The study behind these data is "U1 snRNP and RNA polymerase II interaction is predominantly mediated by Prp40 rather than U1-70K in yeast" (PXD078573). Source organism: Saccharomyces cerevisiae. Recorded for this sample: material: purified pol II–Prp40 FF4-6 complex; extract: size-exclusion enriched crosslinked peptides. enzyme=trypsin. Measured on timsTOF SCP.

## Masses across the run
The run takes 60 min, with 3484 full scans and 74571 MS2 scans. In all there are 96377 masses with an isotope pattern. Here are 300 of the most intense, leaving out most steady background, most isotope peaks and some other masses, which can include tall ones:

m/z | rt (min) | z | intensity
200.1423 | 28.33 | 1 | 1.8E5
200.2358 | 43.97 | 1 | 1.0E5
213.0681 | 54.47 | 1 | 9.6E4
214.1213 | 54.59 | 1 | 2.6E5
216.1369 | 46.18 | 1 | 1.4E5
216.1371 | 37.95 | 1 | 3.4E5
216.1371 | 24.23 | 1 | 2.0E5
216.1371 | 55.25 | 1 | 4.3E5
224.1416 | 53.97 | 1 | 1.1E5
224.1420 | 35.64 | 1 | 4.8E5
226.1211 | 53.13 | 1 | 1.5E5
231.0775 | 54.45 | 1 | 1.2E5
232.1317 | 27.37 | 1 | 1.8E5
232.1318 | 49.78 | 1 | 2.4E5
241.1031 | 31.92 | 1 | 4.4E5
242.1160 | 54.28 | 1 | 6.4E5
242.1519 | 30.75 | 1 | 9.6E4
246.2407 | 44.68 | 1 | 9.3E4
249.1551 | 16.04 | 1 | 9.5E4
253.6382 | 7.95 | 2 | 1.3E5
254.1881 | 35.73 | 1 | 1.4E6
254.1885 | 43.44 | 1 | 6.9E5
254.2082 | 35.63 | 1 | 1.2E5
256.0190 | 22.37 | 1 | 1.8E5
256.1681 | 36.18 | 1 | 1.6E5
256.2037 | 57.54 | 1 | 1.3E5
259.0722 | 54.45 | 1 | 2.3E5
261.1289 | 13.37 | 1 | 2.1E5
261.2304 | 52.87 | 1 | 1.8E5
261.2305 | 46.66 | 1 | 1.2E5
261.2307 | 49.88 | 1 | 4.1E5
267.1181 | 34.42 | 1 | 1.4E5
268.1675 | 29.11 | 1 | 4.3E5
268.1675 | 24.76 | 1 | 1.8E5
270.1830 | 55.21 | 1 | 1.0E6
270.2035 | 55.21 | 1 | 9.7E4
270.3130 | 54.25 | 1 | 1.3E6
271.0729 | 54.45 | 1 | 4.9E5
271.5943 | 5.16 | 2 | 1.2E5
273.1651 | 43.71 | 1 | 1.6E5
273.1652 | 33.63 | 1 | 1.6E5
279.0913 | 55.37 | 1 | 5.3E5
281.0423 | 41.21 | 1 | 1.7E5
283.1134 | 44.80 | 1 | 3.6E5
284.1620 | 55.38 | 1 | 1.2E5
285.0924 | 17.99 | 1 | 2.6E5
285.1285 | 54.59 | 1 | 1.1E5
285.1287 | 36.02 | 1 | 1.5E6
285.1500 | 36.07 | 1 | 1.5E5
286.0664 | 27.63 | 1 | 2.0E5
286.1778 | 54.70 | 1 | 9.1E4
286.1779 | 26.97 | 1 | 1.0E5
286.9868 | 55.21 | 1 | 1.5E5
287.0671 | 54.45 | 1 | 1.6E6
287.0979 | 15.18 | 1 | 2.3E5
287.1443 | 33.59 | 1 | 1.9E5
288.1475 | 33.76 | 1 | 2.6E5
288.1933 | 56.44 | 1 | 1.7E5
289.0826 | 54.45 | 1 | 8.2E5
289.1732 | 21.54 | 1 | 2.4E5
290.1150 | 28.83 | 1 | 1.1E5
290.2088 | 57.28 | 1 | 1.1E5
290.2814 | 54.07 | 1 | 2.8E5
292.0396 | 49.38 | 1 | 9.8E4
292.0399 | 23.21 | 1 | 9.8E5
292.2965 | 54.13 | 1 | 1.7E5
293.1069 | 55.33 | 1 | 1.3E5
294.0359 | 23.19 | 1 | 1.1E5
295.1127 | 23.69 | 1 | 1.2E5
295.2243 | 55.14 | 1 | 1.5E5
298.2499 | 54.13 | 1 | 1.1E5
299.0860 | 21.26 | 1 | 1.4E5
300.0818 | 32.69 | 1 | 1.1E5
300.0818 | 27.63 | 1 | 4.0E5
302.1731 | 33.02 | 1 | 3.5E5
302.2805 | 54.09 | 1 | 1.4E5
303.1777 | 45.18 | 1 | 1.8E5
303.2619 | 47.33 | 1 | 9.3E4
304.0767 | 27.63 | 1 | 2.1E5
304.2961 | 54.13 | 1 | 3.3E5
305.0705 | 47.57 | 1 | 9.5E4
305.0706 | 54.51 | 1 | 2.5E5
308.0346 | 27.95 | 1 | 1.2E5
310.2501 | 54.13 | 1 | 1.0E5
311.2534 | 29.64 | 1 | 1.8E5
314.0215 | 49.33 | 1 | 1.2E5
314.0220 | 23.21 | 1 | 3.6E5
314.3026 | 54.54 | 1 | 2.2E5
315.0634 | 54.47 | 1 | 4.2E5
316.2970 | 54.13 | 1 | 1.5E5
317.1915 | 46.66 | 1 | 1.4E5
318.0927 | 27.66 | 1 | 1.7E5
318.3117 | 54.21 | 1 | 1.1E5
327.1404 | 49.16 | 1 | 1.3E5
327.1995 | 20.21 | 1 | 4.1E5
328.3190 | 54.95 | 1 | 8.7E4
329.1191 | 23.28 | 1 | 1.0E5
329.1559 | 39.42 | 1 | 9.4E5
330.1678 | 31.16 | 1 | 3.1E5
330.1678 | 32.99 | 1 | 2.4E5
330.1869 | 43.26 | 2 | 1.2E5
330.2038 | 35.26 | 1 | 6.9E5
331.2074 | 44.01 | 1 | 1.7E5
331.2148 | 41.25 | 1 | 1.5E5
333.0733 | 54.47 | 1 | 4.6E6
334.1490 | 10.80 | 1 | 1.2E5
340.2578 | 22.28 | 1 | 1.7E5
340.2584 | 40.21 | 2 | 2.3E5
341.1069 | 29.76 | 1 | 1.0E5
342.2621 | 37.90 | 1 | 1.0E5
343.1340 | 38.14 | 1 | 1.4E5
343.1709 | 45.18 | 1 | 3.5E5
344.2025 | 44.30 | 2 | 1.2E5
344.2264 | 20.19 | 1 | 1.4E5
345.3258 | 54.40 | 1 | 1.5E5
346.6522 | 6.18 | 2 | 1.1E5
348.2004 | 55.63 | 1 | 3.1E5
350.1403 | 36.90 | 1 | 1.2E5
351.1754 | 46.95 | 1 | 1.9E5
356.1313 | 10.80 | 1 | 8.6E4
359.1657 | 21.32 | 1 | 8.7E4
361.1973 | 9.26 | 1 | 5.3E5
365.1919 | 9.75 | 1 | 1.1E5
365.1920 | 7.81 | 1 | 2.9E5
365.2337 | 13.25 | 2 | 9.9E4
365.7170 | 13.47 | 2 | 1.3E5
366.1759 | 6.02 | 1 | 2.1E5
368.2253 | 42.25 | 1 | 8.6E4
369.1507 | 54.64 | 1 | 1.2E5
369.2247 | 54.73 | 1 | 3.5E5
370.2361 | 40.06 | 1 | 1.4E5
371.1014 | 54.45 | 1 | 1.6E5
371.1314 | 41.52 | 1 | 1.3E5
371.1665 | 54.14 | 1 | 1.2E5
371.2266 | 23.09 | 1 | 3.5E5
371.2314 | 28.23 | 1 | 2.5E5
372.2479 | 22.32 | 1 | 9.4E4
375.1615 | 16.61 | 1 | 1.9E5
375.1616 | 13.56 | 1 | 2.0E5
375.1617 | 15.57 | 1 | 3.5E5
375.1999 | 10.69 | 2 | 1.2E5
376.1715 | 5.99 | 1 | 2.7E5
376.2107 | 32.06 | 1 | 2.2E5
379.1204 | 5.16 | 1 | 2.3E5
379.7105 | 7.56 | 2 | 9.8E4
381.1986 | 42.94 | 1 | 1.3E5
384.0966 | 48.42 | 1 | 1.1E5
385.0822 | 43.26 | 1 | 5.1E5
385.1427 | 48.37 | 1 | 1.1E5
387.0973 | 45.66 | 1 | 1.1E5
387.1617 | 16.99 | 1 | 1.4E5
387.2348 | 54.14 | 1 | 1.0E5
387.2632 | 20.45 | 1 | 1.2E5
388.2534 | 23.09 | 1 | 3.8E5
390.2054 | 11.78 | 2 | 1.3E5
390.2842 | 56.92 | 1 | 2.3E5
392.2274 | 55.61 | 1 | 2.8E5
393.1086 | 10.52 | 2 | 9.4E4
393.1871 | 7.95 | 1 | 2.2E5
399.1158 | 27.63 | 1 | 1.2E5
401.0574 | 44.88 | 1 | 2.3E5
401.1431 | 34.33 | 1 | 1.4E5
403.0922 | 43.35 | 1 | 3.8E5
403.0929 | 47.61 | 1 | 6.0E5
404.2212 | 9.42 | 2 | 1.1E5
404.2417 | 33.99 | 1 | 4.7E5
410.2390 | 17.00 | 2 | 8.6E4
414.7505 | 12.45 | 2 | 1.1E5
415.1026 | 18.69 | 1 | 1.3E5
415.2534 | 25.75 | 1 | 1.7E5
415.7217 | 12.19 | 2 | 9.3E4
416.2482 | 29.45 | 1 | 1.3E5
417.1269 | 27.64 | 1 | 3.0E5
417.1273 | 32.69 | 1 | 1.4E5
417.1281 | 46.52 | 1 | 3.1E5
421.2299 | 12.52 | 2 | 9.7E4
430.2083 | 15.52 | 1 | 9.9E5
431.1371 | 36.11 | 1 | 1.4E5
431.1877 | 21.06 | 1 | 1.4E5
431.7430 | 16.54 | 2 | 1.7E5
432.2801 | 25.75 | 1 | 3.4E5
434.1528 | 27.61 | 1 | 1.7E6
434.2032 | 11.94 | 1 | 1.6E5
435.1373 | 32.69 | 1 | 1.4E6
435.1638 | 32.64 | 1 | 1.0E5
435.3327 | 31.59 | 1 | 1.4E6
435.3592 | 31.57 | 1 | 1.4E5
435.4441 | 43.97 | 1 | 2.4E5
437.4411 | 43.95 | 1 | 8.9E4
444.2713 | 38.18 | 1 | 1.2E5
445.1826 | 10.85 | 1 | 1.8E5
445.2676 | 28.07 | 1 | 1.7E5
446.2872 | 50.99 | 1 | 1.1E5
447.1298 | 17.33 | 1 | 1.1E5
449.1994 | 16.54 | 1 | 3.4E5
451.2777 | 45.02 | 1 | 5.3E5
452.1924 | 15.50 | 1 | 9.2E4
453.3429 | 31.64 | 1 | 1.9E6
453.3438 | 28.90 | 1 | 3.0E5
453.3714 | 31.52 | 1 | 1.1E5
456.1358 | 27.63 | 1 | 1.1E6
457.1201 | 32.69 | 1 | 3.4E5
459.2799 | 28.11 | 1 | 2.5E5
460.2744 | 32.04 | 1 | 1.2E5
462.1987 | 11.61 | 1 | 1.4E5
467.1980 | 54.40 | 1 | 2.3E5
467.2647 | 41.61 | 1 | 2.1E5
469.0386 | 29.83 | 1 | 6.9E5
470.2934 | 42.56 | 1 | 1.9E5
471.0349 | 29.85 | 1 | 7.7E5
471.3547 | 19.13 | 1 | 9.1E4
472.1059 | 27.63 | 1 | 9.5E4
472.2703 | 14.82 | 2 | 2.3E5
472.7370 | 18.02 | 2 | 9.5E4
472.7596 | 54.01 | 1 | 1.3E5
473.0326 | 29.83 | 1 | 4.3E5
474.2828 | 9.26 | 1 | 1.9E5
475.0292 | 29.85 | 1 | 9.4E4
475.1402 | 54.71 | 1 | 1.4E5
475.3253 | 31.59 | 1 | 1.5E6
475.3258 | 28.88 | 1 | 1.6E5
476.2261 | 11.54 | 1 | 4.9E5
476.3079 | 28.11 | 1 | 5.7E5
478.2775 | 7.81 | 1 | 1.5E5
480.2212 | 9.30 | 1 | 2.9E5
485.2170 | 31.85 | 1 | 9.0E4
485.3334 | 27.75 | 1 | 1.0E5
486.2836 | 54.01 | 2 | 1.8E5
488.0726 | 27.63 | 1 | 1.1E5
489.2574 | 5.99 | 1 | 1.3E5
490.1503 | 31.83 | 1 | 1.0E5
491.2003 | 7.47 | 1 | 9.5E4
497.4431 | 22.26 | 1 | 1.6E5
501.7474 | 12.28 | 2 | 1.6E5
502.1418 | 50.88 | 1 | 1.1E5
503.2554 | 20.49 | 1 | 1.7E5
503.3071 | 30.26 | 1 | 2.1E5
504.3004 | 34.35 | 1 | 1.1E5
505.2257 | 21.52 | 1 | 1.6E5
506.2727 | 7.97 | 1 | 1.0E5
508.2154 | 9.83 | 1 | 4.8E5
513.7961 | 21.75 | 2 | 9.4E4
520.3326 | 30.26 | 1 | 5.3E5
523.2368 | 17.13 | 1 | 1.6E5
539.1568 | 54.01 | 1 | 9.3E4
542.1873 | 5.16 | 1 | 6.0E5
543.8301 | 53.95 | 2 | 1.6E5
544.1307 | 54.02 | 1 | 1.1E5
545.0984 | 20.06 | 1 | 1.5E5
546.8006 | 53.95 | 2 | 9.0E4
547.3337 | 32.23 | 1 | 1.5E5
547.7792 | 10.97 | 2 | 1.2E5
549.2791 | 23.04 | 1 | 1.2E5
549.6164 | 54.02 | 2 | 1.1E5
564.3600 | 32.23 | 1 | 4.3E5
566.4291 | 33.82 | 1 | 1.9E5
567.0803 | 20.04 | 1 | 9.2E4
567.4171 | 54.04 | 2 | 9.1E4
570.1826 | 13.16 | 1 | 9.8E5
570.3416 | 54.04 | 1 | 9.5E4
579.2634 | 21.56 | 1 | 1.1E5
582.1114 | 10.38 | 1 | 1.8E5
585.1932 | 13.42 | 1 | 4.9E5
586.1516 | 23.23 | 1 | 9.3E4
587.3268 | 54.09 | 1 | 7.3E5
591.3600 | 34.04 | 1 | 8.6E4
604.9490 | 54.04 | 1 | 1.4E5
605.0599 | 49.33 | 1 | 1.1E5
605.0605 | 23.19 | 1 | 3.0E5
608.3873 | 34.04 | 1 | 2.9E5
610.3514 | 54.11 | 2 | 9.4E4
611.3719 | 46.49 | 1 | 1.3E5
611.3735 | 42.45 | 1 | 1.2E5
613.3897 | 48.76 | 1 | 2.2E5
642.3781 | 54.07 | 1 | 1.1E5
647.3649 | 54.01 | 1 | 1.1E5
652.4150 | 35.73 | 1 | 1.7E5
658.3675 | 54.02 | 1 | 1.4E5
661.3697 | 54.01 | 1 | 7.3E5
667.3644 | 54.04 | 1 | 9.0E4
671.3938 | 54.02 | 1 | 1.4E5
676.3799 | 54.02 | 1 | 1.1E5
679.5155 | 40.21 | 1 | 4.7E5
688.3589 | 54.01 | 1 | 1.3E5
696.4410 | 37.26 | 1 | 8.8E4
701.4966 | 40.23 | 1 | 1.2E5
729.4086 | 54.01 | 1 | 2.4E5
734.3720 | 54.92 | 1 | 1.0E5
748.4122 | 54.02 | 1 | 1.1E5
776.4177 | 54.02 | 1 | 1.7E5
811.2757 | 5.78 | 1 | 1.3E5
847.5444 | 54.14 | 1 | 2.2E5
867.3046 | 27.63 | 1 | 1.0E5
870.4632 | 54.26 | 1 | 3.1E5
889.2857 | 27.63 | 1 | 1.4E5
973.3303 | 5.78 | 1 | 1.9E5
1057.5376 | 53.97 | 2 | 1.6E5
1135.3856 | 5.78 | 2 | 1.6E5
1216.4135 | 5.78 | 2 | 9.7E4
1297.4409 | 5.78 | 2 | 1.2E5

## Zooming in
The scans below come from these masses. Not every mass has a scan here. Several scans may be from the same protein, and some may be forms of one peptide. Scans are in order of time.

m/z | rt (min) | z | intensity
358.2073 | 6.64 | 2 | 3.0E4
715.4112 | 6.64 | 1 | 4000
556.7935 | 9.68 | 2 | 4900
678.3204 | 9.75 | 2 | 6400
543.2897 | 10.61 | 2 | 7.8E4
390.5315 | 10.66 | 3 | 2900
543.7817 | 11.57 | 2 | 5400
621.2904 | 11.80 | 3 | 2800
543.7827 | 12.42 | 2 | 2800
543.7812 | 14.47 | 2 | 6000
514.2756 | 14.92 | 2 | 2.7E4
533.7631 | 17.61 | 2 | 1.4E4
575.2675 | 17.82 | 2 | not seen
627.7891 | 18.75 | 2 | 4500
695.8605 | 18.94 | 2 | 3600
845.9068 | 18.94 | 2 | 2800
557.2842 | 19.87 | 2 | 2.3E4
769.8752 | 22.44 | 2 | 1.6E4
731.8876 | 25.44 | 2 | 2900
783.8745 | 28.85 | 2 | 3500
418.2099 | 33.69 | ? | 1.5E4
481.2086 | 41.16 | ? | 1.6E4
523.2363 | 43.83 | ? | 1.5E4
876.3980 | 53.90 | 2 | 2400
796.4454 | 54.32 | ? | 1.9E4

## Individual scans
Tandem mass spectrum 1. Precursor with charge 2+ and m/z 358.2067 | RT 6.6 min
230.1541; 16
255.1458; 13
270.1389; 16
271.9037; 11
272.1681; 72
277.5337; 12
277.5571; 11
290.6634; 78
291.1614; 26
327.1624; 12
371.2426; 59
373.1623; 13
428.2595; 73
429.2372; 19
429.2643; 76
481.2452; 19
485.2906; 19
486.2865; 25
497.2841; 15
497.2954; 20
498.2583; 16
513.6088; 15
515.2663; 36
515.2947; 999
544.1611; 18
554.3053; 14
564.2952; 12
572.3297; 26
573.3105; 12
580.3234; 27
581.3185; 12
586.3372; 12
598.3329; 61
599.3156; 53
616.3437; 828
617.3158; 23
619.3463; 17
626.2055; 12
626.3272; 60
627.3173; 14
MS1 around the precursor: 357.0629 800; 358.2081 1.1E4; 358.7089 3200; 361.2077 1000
Candidates, best first:
1) VTSGVPR | 0.99
Source protein: DNA-directed RNA polymerase II subunit RPB1 (RPO21, P04050)
Peak annotations: 255.15 y2-17, 272.17 y2, 327.16 b4-18, 371.24 y3, 428.26 y4, 497.28 y5-18, 498.26 y5-17, 515.29 y5, 598.33 y6-18, 599.32 y6-17, 616.34 y6

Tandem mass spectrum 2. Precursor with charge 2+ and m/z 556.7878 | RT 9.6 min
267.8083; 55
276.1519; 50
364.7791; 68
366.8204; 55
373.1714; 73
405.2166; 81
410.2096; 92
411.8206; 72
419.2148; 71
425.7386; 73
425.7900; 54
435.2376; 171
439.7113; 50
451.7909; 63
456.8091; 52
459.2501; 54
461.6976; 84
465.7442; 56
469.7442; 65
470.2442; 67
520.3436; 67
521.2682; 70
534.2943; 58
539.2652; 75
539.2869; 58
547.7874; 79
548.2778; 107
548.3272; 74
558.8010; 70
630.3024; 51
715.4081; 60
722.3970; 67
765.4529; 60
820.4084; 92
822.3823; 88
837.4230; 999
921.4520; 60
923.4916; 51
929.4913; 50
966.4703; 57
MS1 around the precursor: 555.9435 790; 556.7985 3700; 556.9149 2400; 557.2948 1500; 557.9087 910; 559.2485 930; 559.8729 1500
Candidates, best first:
1) (fo)-HIRLSSDEK | 0.70
Source protein: DNA-directed RNA polymerases I, II, and III subunit RPABC1 (RPB5, P20434), if the peptide is right
Peak annotations: 276.15 y2, 373.17 y3-18, 410.21 b7-18^2, 419.21 b7^2, 435.24 b3, 465.74 y8-17^2, 547.79 precursor-18^2, 548.28 precursor-17^2, 548.33 b4, 722.40 b6, 820.41 b7-17, 837.42 b7, 929.49 y8-18, 966.47 b8

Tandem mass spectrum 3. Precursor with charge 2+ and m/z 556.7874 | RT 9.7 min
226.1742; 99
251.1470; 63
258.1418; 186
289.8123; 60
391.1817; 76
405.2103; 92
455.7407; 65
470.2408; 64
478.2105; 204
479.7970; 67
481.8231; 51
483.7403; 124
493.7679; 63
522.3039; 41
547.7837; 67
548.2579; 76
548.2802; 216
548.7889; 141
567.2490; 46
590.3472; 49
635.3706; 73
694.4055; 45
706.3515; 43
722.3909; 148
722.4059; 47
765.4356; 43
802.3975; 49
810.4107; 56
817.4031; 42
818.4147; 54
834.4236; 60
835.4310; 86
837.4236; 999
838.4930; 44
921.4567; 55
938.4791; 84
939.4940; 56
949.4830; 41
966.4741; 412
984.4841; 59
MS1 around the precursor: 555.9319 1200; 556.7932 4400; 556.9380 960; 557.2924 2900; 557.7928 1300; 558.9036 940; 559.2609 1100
Candidates, best first:
1) (fo)-HIRLSSDEK | 0.80
Source protein: DNA-directed RNA polymerases I, II, and III subunit RPABC1 (RPB5, P20434), if the peptide is right
Peak annotations: 251.15 a2, 258.14 y2-18, 391.18 y3, 478.21 y4, 483.74 b8^2, 547.78 precursor-18^2, 548.28 precursor-17^2, 635.37 b5, 722.39 b6, 817.40 y7-17, 834.42 y7, 837.42 b7, 966.47 b8

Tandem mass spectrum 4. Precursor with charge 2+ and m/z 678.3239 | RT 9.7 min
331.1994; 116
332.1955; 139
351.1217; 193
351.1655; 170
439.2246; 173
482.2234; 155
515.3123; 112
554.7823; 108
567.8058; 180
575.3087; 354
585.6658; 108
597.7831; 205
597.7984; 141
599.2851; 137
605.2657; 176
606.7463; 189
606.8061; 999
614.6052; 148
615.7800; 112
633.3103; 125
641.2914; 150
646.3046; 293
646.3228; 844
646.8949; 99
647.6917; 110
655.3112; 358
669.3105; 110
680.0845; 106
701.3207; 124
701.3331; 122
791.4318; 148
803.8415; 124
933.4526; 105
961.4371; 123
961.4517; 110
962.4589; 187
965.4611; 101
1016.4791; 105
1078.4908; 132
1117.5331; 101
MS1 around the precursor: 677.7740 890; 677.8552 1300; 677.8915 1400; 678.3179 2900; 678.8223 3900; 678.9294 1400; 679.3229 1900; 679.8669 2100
Candidates, best first: unassigned

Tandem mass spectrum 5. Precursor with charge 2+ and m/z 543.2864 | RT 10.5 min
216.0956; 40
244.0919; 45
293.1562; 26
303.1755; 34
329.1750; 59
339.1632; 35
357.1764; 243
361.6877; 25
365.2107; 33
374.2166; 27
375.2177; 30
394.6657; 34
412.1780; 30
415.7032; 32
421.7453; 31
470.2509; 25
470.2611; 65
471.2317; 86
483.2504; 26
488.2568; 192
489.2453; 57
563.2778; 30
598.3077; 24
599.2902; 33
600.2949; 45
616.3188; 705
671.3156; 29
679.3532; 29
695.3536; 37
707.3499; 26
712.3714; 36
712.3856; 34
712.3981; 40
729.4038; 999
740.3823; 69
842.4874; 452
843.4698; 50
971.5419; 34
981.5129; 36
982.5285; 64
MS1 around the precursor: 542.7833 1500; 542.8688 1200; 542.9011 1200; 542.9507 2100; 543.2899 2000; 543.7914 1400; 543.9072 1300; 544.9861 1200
Candidates, best first:
1) NEIIQNAQR | 0.99
Source protein: DNA-directed RNA polymerase II subunit RPB1 (RPO21, P04050)
Peak annotations: 216.10 a2, 244.09 b2, 303.18 y2, 339.16 b3-18, 357.18 b3, 365.21 y6^2, 374.22 y3, 421.75 y7^2, 470.25 y4-18, 470.26 b4, 471.23 y4-17, 488.26 y4, 598.31 b5, 599.29 y5-17, 616.32 y5, 712.37 b6, 729.40 y6, 842.49 y7, 971.54 y8

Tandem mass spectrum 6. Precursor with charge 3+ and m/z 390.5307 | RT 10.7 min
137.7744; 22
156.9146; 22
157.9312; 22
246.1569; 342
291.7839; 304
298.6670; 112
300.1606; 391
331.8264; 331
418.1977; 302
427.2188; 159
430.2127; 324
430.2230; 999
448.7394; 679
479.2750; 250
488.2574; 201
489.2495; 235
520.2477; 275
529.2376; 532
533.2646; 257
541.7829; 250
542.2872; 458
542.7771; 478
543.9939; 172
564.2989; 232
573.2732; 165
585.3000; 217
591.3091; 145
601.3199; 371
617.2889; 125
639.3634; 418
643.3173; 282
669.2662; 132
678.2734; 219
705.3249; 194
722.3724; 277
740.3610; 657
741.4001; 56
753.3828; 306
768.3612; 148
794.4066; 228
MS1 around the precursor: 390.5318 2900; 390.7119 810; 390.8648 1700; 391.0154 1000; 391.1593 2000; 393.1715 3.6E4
Candidates, best first:
1) SWRPPQAGDR | 0.98
Source protein: DNA-directed RNA polymerases I, II, and III subunit RPABC3 (RPB8, P20436)
Peak annotations: 418.20 y4, 430.22 b3, 448.74 y8^2, 479.28 RPPQ internal, 529.24 y5-17, 533.26 y9-17^2, 541.78 y9^2, 643.32 y6, 722.37 y7-18, 740.36 y7

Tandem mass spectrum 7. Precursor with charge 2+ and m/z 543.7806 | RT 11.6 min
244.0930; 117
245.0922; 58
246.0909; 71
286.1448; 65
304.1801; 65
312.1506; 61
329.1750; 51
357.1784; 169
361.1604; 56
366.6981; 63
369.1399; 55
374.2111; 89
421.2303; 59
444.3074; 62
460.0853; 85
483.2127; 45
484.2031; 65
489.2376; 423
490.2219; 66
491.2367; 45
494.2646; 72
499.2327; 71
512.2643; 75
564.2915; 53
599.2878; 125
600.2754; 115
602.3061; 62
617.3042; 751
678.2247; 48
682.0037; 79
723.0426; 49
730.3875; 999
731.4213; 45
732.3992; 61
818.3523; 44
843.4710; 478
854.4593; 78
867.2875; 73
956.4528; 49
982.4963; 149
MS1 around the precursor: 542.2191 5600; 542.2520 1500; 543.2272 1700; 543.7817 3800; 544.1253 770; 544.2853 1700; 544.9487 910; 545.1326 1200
Compared with scan 5, this peptide measures about 0.99 Da heavier. Shared peaks include that scan's b2, b3 and y3. Shifted by that mass: that scan's y4 to 489.24, y5 to 617.30, y6 to 730.39, y7 to 843.47.
Candidates, best first:
1) NEIIQN(deam)AQR | 0.85
2) NEIIQNAQ(deam)R | 0.10
The site of the modification is ambiguous.
Source protein: DNA-directed RNA polymerase II subunit RPB1 (RPO21, P04050)
Peak annotations for the first candidate: 244.09 b2, 357.18 b3, 374.21 y3, 489.24 y4, 600.28 y5-17, 617.30 y5, 730.39 y6, 843.47 y7

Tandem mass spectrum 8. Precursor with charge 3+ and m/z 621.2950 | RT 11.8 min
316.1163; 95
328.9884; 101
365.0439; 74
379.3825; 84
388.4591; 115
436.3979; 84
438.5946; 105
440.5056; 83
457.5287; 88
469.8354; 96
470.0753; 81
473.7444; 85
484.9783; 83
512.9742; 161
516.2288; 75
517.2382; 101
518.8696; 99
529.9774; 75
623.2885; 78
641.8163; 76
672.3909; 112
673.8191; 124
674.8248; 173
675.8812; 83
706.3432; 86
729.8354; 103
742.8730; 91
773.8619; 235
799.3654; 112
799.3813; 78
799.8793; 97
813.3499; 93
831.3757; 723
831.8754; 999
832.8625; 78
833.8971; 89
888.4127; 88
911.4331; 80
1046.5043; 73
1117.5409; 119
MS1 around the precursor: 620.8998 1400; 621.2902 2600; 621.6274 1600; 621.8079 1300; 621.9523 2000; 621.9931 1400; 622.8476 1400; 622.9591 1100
Candidates, best first:
1) SLDAETEAEEDHM(ox)LKK | 0.90
Source protein: DNA-directed RNA polymerase II subunit RPB1 (RPO21, P04050)
Peak annotations: 316.12 DAE internal, 516.23 b5, 623.29 y10^2, 641.82 y11-64^2, 672.39 y5, 673.82 y11^2, 729.84 y12-17^2, 773.86 y13^2, 831.38 y14^2, 831.88 y14^2 isotope

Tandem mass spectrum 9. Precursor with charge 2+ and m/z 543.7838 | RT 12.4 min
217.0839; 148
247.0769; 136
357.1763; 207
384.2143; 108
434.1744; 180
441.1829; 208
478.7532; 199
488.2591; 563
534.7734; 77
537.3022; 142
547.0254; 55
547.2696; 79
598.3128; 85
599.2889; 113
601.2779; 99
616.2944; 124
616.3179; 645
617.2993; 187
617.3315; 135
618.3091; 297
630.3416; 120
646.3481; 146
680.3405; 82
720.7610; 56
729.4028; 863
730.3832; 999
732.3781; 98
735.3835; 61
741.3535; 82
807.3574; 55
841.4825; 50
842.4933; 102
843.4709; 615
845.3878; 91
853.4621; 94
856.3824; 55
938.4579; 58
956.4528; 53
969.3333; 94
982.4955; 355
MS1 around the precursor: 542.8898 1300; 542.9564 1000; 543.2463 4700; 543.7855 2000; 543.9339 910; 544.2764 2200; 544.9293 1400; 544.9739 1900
Same precursor as scan 7. A modification may sit on another residue here, which would move the fragments between the two sites. Recurring here: that scan's b3, y5, y6 and y7.
Candidates, best first:
1) NEIIQ(deam)NAQR | 0.80
2) NEIIQNAQR picked at isotope +1 | 0.05
A deamidated peptide is hard to tell from a heavier isotope of the unmodified one.
Source protein: DNA-directed RNA polymerase II subunit RPB1 (RPO21, P04050)
Peak annotations for the first candidate: 357.18 b3, 488.26 y4, 534.77 precursor-18^2, 617.30 y5, 730.38 y6, 843.47 y7

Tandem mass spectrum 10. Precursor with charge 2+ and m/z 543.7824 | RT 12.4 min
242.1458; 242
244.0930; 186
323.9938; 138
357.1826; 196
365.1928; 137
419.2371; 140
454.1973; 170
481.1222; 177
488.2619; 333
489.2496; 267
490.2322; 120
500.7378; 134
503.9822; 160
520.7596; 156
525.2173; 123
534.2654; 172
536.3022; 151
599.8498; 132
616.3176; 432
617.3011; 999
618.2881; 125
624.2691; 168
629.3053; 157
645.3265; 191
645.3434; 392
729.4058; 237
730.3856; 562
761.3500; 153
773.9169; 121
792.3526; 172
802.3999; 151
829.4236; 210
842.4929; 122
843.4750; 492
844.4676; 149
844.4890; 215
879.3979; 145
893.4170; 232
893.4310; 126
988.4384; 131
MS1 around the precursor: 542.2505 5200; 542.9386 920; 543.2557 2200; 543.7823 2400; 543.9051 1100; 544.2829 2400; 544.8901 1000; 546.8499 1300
Same precursor as scan 7. A modification may sit on another residue here, which would move the fragments between the two sites. Shared peaks include scan 7's b2, b3, y5, y6 and y7.
Candidates, best first:
1) NEIIQ(deam)NAQR | 0.60
2) NEIIQN(deam)AQR | 0.20
3) NEIIQNAQ(deam)R | 0.15
The site of the modification is ambiguous.
Source protein: DNA-directed RNA polymerase II subunit RPB1 (RPO21, P04050)
Peak annotations for the first candidate: 244.09 b2, 357.18 b3, 488.26 y4, 617.30 y5, 730.39 y6, 843.48 y7

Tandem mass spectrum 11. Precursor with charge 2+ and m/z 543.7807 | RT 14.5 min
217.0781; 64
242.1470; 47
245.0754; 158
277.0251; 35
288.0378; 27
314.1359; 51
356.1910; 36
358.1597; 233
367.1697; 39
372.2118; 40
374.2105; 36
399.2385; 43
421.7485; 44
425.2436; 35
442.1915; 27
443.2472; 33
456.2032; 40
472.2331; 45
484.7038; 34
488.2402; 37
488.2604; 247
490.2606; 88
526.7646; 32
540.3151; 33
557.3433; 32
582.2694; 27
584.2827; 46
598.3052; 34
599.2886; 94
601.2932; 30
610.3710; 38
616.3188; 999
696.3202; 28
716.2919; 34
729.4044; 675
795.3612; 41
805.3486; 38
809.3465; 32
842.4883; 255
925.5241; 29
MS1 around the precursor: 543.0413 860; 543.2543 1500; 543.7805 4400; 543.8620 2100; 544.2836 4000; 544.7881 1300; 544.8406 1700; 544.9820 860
Against scan 5, this peptide measures about 0.99 Da heavier. Recurring here: that scan's y4, y5, y6, y7 and y7^2. Moved by the same mass: scan 5's b2 to 245.08, b3 to 358.16.
Candidates, best first:
1) N(deam)EIIQNAQR | 0.98
Source protein: DNA-directed RNA polymerase II subunit RPB1 (RPO21, P04050)
Peak annotations: 245.08 b2, 358.16 b3, 421.75 y7^2, 488.26 y4, 599.29 y5-17, 616.32 y5, 696.32 b6-17, 729.40 y6, 842.49 y7

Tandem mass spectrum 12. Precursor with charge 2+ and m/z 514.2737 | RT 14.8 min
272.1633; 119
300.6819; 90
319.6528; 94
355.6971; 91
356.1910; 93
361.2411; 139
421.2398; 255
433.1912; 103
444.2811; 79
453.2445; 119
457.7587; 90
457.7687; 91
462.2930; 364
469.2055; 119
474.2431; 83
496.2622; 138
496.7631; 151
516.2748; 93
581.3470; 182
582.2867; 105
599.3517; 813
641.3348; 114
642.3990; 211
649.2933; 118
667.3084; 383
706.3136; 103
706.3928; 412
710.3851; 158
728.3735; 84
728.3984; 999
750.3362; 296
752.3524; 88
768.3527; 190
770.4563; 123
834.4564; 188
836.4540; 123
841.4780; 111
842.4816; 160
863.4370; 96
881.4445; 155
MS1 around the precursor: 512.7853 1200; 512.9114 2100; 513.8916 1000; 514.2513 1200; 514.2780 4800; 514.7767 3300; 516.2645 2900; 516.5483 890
Candidates, best first:
1) (fo)-SAIEHTTLK | 0.90
Source protein: DNA-directed RNA polymerase II subunit RPB1 (RPO21, P04050)
Peak annotations: 272.16 a3, 355.70 y6-18^2, 356.19 y6-17^2, 361.24 y3, 421.24 y7^2, 444.28 y4-18, 453.24 HTTL internal, 462.29 y4, 469.21 EHTT internal, 581.35 y5-18, 599.35 y5, 649.29 b6-18, 667.31 b6, 710.39 y6-18, 728.40 y6, 750.34 b7-18, 768.35 b7, 841.48 y7, 863.44 b8-18, 881.44 b8

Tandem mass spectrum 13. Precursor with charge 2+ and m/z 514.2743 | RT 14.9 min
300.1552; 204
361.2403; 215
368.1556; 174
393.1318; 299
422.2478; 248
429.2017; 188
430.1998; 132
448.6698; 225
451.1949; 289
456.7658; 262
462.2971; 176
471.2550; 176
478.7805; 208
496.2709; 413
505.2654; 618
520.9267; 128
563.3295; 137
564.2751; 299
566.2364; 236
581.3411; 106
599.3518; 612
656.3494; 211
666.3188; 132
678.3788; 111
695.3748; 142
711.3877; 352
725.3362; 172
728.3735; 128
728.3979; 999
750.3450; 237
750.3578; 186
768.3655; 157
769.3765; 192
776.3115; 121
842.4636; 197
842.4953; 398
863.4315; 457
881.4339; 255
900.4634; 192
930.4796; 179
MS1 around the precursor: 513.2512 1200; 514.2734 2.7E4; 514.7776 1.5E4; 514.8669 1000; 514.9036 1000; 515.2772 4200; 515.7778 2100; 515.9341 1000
Same precursor as scan 12 and at about the same time. The peaks in common include scan 12's b7, b8, y3, y4, y5 and y6.
Candidates, best first:
1) (fo)-SAIEHTTLK | 0.85
Source protein: DNA-directed RNA polymerase II subunit RPB1 (RPO21, P04050)
Peak annotations: 300.16 b3, 361.24 y3, 368.16 EHT internal, 429.20 b4, 456.77 y8^2, 462.30 y4, 505.27 precursor-18^2, 581.34 y5-18, 599.35 y5, 728.40 y6, 750.35 b7-18, 768.37 b7, 863.43 b8-18, 881.43 b8

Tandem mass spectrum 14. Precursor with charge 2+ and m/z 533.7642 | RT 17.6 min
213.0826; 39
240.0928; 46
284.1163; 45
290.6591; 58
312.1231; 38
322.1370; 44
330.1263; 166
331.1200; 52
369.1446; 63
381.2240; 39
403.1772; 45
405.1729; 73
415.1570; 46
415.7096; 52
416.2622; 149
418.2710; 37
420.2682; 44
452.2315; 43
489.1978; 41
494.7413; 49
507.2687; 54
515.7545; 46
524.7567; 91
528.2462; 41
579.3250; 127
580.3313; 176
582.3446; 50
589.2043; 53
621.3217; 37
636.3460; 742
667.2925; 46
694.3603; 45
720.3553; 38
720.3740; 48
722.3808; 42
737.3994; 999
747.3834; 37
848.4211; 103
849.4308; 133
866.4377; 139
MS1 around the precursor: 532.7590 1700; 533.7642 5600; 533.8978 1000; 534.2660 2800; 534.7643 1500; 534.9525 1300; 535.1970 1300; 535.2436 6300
Candidates, best first:
1) (fo)-TAETGYIQR | 0.90
Source protein: DNA-directed RNA polymerase II subunit RPB1 (RPO21, P04050)
Peak annotations: 312.12 b3-18, 330.13 b3, 416.26 y3, 524.76 precursor-18^2, 579.33 y4, 636.35 y5, 720.37 y6-17, 737.40 y6, 848.42 y7-18, 866.44 y7

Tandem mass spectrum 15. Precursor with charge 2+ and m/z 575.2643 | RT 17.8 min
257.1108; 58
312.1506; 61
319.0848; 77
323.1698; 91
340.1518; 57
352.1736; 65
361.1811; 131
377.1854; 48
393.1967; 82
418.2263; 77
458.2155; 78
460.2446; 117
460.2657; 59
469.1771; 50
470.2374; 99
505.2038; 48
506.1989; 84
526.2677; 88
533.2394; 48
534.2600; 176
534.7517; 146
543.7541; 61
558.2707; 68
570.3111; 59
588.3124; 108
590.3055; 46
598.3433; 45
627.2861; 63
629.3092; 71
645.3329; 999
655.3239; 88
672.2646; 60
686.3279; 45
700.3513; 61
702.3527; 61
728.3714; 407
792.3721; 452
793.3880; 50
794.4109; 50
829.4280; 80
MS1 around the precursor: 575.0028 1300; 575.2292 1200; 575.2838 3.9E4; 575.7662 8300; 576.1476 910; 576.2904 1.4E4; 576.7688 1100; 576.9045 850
Candidates, best first:
1) (fo)-DLTM(ox)GQVGER | 0.85
Source protein: DNA-directed RNA polymerase II subunit RPB1 (RPO21, P04050)
Peak annotations: 257.11 b2, 323.17 y6^2, 340.15 b3-18, 361.18 y3, 460.24 y4, 505.20 b4, 588.31 y5, 645.33 y6, 672.26 b6-18, 728.37 y7-64, 792.37 y7

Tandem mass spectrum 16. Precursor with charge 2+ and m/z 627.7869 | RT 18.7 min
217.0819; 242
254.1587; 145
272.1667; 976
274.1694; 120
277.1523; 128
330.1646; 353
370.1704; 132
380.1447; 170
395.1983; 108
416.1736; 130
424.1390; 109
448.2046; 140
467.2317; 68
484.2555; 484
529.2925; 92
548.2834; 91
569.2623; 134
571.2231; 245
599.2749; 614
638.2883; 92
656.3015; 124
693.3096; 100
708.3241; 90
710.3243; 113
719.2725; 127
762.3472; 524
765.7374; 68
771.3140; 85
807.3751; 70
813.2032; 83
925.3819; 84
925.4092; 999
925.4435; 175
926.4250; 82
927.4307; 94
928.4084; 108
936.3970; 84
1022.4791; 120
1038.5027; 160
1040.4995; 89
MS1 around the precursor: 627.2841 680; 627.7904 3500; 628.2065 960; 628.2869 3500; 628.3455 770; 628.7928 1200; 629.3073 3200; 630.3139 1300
Candidates, best first:
1) SEIYYDPDPR | 0.99
Source protein: DNA-directed RNA polymerase II subunit RPB1 (RPO21, P04050)
Peak annotations: 217.08 b2, 272.17 y2, 330.16 b3, 370.17 y3-17, 467.23 y4-17, 484.26 y4, 569.26 EIYY internal, 599.27 y5, 638.29 b5-18, 656.30 b5, 762.35 y6, 771.31 b6, 925.41 y7, 1038.50 y8

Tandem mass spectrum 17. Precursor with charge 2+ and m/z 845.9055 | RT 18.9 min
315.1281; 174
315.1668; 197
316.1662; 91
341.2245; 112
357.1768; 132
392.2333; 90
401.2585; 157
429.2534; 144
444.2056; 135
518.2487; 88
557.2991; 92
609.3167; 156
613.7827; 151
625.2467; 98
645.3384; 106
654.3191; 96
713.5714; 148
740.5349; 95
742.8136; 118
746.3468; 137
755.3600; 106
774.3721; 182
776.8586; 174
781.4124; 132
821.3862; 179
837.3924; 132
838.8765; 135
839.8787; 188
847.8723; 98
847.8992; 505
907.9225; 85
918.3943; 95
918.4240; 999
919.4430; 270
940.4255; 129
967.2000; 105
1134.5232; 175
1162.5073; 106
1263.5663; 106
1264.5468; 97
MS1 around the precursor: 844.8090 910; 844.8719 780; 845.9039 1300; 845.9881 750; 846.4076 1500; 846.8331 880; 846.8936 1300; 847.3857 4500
Candidates, best first:
1) SLNLEDTPANDSSATR | 0.90
Source protein: DNA-directed RNA polymerases I, II, and III subunit RPABC3 (RPB8, P20436)
Peak annotations: 315.17 b3, 341.22 LNL internal, 557.30 b5, 654.32 b6-18, 755.36 b7-18, 821.39 y8, 837.39 precursor-17^2, 918.42 y9, 1134.52 y11, 1263.57 y12

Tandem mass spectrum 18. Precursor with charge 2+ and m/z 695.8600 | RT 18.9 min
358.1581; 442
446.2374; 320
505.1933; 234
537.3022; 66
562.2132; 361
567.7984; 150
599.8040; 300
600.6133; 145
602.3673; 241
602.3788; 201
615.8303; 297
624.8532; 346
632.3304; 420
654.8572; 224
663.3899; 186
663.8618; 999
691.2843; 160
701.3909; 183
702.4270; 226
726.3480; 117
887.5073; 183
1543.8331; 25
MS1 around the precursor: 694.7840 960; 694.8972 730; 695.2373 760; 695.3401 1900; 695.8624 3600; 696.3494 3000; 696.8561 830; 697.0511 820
Candidates, best first:
1) (fo)-DLTM(ox)GQVGERIK | 0.40
Source protein: DNA-directed RNA polymerase II subunit RPB1 (RPO21, P04050), if the peptide is right
Peak annotations: 358.16 b3, 505.19 b4, 562.21 b5, 567.80 y10^2, 602.37 y5, 615.83 y11-17^2

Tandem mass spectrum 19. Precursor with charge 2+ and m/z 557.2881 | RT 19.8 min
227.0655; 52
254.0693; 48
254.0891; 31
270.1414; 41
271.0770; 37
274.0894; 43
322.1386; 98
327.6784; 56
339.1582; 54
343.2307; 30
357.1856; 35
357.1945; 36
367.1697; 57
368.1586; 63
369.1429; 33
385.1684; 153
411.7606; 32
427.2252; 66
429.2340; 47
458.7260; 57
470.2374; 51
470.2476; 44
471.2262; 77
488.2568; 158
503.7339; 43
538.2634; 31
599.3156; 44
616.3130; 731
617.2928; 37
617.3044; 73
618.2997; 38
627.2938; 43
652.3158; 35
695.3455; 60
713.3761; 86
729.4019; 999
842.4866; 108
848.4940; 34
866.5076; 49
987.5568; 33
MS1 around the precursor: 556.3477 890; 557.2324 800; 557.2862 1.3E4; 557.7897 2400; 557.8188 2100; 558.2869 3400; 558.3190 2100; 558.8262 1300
Compared with scan 5, this peptide measures about 28.00 Da heavier. The peaks in common include scan 5's y4, y5, y6 and y7.
Candidates, best first:
1) (fo)-NEIIQNAQR | 0.90
Source protein: DNA-directed RNA polymerase II subunit RPB1 (RPO21, P04050)
Peak annotations: 357.19 y3-17, 385.17 b3, 470.25 y4-18, 471.23 y4-17, 488.26 y4, 616.31 y5, 729.40 y6, 842.49 y7

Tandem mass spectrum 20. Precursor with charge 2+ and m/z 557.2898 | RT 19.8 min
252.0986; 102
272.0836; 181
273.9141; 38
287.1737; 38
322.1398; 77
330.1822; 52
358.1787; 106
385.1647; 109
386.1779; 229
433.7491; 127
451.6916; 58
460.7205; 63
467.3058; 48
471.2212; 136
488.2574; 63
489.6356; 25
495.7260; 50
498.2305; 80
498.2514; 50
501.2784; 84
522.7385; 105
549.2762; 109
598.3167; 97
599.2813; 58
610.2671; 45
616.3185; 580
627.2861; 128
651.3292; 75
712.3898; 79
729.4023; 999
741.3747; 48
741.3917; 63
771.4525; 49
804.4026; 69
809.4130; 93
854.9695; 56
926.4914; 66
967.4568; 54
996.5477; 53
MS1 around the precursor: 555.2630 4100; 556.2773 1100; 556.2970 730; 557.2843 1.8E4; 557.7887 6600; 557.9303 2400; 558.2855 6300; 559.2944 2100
Same precursor as scan 19 and at about the same time. Recurring here: scan 19's b3, y4, y5 and y6.
Candidates, best first:
1) (fo)-NEIIQNAQR | 0.85
Source protein: DNA-directed RNA polymerase II subunit RPB1 (RPO21, P04050)
Peak annotations: 272.08 b2, 385.16 b3, 488.26 y4, 498.25 b4, 599.28 y5-17, 616.32 y5, 729.40 y6

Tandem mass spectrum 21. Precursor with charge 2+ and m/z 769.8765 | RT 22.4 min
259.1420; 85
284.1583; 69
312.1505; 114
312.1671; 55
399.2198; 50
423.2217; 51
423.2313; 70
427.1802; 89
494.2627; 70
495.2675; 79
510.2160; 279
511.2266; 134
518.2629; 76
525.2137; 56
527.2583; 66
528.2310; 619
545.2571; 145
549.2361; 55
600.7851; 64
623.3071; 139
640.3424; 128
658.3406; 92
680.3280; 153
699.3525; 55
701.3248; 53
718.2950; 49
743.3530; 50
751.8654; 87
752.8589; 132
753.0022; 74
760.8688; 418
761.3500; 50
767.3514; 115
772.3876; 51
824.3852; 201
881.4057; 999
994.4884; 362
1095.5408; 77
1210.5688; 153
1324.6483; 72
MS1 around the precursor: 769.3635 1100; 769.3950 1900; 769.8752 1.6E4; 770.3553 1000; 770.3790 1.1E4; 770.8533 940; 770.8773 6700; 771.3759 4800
Candidates, best first:
1) QSLDTIGGSDAAFEK | 0.99
Source protein: DNA-directed RNA polymerase II subunit RPB1 (RPO21, P04050)
Peak annotations: 312.15 b3-17, 423.22 y3, 427.18 b4-17, 494.26 y4, 528.23 b5-17, 545.26 b5, 640.34 b6-18, 658.34 b6, 680.33 y6, 760.87 precursor-18^2, 761.35 precursor-17^2, 767.35 y7, 772.39 b8, 824.39 y8, 881.41 y9, 994.49 y10, 1095.54 y11, 1210.57 y12

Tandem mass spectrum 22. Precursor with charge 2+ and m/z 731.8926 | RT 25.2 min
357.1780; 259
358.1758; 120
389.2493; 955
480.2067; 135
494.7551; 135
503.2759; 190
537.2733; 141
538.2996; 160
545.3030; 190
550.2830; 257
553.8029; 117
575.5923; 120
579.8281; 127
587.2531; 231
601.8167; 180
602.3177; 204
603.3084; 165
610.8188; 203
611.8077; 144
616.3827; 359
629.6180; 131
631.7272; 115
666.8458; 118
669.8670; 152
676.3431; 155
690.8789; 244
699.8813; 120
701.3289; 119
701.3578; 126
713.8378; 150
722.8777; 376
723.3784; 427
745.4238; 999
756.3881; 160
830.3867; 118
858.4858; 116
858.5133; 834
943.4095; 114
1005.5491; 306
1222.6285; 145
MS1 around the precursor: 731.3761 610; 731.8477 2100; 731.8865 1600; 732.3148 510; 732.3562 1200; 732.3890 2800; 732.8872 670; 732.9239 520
Candidates, best first:
1) IENTM(ox)LENITLR | 0.99
Source protein: DNA-directed RNA polymerase II subunit RPB1 (RPO21, P04050)
Peak annotations: 357.18 b3, 389.25 y3, 494.76 y8-17^2, 503.28 y8^2, 553.80 y9^2, 587.25 b5-18, 601.82 y10-18^2, 602.32 y10-18^2 isotope, 610.82 y10^2, 616.38 y5, 699.88 precursor-64^2, 701.33 b6-17, 722.88 precursor-18^2, 723.38 precursor-17^2, 745.42 y6, 858.51 y7, 943.41 b8-18, 1005.55 y8

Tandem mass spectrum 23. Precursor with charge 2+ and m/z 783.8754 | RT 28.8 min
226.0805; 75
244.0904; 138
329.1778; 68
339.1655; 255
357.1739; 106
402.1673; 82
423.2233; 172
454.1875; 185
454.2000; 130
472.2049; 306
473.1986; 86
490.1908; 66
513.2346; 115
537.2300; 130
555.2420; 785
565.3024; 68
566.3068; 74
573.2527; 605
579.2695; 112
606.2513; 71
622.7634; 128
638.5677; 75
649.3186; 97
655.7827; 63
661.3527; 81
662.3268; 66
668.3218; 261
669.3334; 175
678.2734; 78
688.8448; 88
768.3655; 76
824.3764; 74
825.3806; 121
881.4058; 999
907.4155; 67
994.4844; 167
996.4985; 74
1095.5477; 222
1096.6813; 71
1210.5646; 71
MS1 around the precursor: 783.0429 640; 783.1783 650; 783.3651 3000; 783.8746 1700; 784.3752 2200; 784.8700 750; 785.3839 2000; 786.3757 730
Against scan 21, the neutral mass is about 28.00 Da heavier. Recurring here: that scan's y3, y8, y9, y10, y11 and y12. Moved by the same mass: scan 21's b5 to 573.25.
Candidates, best first:
1) (fo)-QSLDTIGGSDAAFEK | 0.90
Source protein: DNA-directed RNA polymerase II subunit RPB1 (RPO21, P04050)
Peak annotations: 226.08 b2-18, 244.09 b2, 329.18 a3, 339.17 b3-18, 357.17 b3, 423.22 y3, 454.19 b4-18, 472.20 b4, 555.24 b5-18, 565.30 y5, 573.25 b5, 662.33 y13^2, 668.32 b6-18, 824.38 y8, 881.41 y9, 994.48 y10, 1095.55 y11, 1210.56 y12

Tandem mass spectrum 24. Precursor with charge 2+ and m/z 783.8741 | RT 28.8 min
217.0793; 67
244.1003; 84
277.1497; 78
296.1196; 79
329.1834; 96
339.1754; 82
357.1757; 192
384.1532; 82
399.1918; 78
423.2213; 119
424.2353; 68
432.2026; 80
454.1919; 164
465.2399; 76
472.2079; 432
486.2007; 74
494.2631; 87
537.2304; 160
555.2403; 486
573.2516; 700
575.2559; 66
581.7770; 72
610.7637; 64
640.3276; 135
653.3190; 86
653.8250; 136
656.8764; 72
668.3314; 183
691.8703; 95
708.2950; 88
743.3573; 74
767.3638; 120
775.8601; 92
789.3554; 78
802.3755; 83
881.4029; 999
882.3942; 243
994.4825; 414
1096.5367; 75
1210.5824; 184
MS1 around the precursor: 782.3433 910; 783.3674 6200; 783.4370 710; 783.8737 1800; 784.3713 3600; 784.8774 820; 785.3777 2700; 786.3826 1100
The same precursor as scan 23 and at about the same time. The peaks in common include that scan's b3, b4, b5, y3, y9, y10 and y12.
Candidates, best first:
1) (fo)-QSLDTIGGSDAAFEK | 0.90
Source protein: DNA-directed RNA polymerase II subunit RPB1 (RPO21, P04050)
Peak annotations: 329.18 a3, 357.18 b3, 423.22 y3, 432.20 y9-18^2, 454.19 b4-18, 472.21 b4, 494.26 y4, 555.24 b5-18, 573.25 b5, 653.32 y13-18^2, 653.83 y13-18^2 isotope, 668.33 b6-18, 743.36 b7, 767.36 y7, 881.40 y9, 994.48 y10, 1210.58 y12

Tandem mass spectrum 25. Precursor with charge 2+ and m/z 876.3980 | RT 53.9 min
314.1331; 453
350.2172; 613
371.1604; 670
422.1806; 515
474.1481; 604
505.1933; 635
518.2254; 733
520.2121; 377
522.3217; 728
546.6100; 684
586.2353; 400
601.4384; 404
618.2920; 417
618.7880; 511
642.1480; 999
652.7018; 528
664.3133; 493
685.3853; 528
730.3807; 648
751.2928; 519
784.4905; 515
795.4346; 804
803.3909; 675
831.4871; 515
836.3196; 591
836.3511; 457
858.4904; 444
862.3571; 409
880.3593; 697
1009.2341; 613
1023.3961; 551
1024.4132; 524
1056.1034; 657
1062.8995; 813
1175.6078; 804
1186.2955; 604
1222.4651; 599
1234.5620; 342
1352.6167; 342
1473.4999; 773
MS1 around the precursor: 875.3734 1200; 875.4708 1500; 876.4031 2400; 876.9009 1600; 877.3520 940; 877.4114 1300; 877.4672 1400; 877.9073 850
Candidates, best first:
1) (fo)-NDLFVIWSEDNDEK | 0.40
Source protein: DNA-directed RNA polymerase II subunit RPB1 (RPO21, P04050), if the peptide is right
Peak annotations: 371.16 b3, 518.23 b4, 730.38 b6, 836.32 y7, 1234.56 y10

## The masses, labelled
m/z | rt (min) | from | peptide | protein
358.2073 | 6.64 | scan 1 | VTSGVPR | RPO21
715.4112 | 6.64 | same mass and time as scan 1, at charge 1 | VTSGVPR | RPO21
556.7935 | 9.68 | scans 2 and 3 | (fo)-HIRLSSDEK (uncertain) | RPB5, if the peptide is right
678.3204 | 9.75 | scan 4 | unlabelled | -
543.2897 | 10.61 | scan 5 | NEIIQNAQR | RPO21
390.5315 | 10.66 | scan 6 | SWRPPQAGDR | RPB8
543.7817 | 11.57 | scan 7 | NEIIQN(deam)AQR (site uncertain) | RPO21
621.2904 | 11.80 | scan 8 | SLDAETEAEEDHM(ox)LKK | RPO21
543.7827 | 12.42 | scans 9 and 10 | NEIIQ(deam)NAQR (uncertain) | RPO21
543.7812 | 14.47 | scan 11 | N(deam)EIIQNAQR | RPO21
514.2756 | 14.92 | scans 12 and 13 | (fo)-SAIEHTTLK | RPO21
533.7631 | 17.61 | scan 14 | (fo)-TAETGYIQR | RPO21
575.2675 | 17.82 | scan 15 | (fo)-DLTM(ox)GQVGER | RPO21
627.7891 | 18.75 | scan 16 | SEIYYDPDPR | RPO21
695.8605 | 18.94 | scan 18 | (fo)-DLTM(ox)GQVGERIK (only a guess) | RPO21, if the peptide is right
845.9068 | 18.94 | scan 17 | SLNLEDTPANDSSATR | RPB8
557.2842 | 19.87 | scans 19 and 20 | (fo)-NEIIQNAQR | RPO21
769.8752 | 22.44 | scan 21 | QSLDTIGGSDAAFEK | RPO21
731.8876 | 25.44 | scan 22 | IENTM(ox)LENITLR | RPO21
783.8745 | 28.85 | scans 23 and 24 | (fo)-QSLDTIGGSDAAFEK | RPO21
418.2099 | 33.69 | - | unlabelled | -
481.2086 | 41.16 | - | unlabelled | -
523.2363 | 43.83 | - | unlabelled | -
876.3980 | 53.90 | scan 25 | (fo)-NDLFVIWSEDNDEK (only a guess) | RPO21, if the peptide is right
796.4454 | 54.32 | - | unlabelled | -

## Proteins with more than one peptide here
- Scans 1, 5, 7, 8, 9, 10, 11, 12, 13, 14, 15, 16, 19, 20, 21, 22, 23 and 24: 9 peptides of DNA-directed RNA polymerase II subunit RPB1 (RPO21, P04050). These scans cover residues 831-839, 881-895, 1004-1012, 1094-1100, 1136-1144, 1150-1159, 1206-1215 and 1247-1274 of its 1733 residues. Scans 18 and 25 may belong here too.
- Scans 6 and 17: 2 peptides of DNA-directed RNA polymerases I, II, and III subunit RPABC3 (RPB8, P20436). These scans cover residues 62-87 of its 146 residues.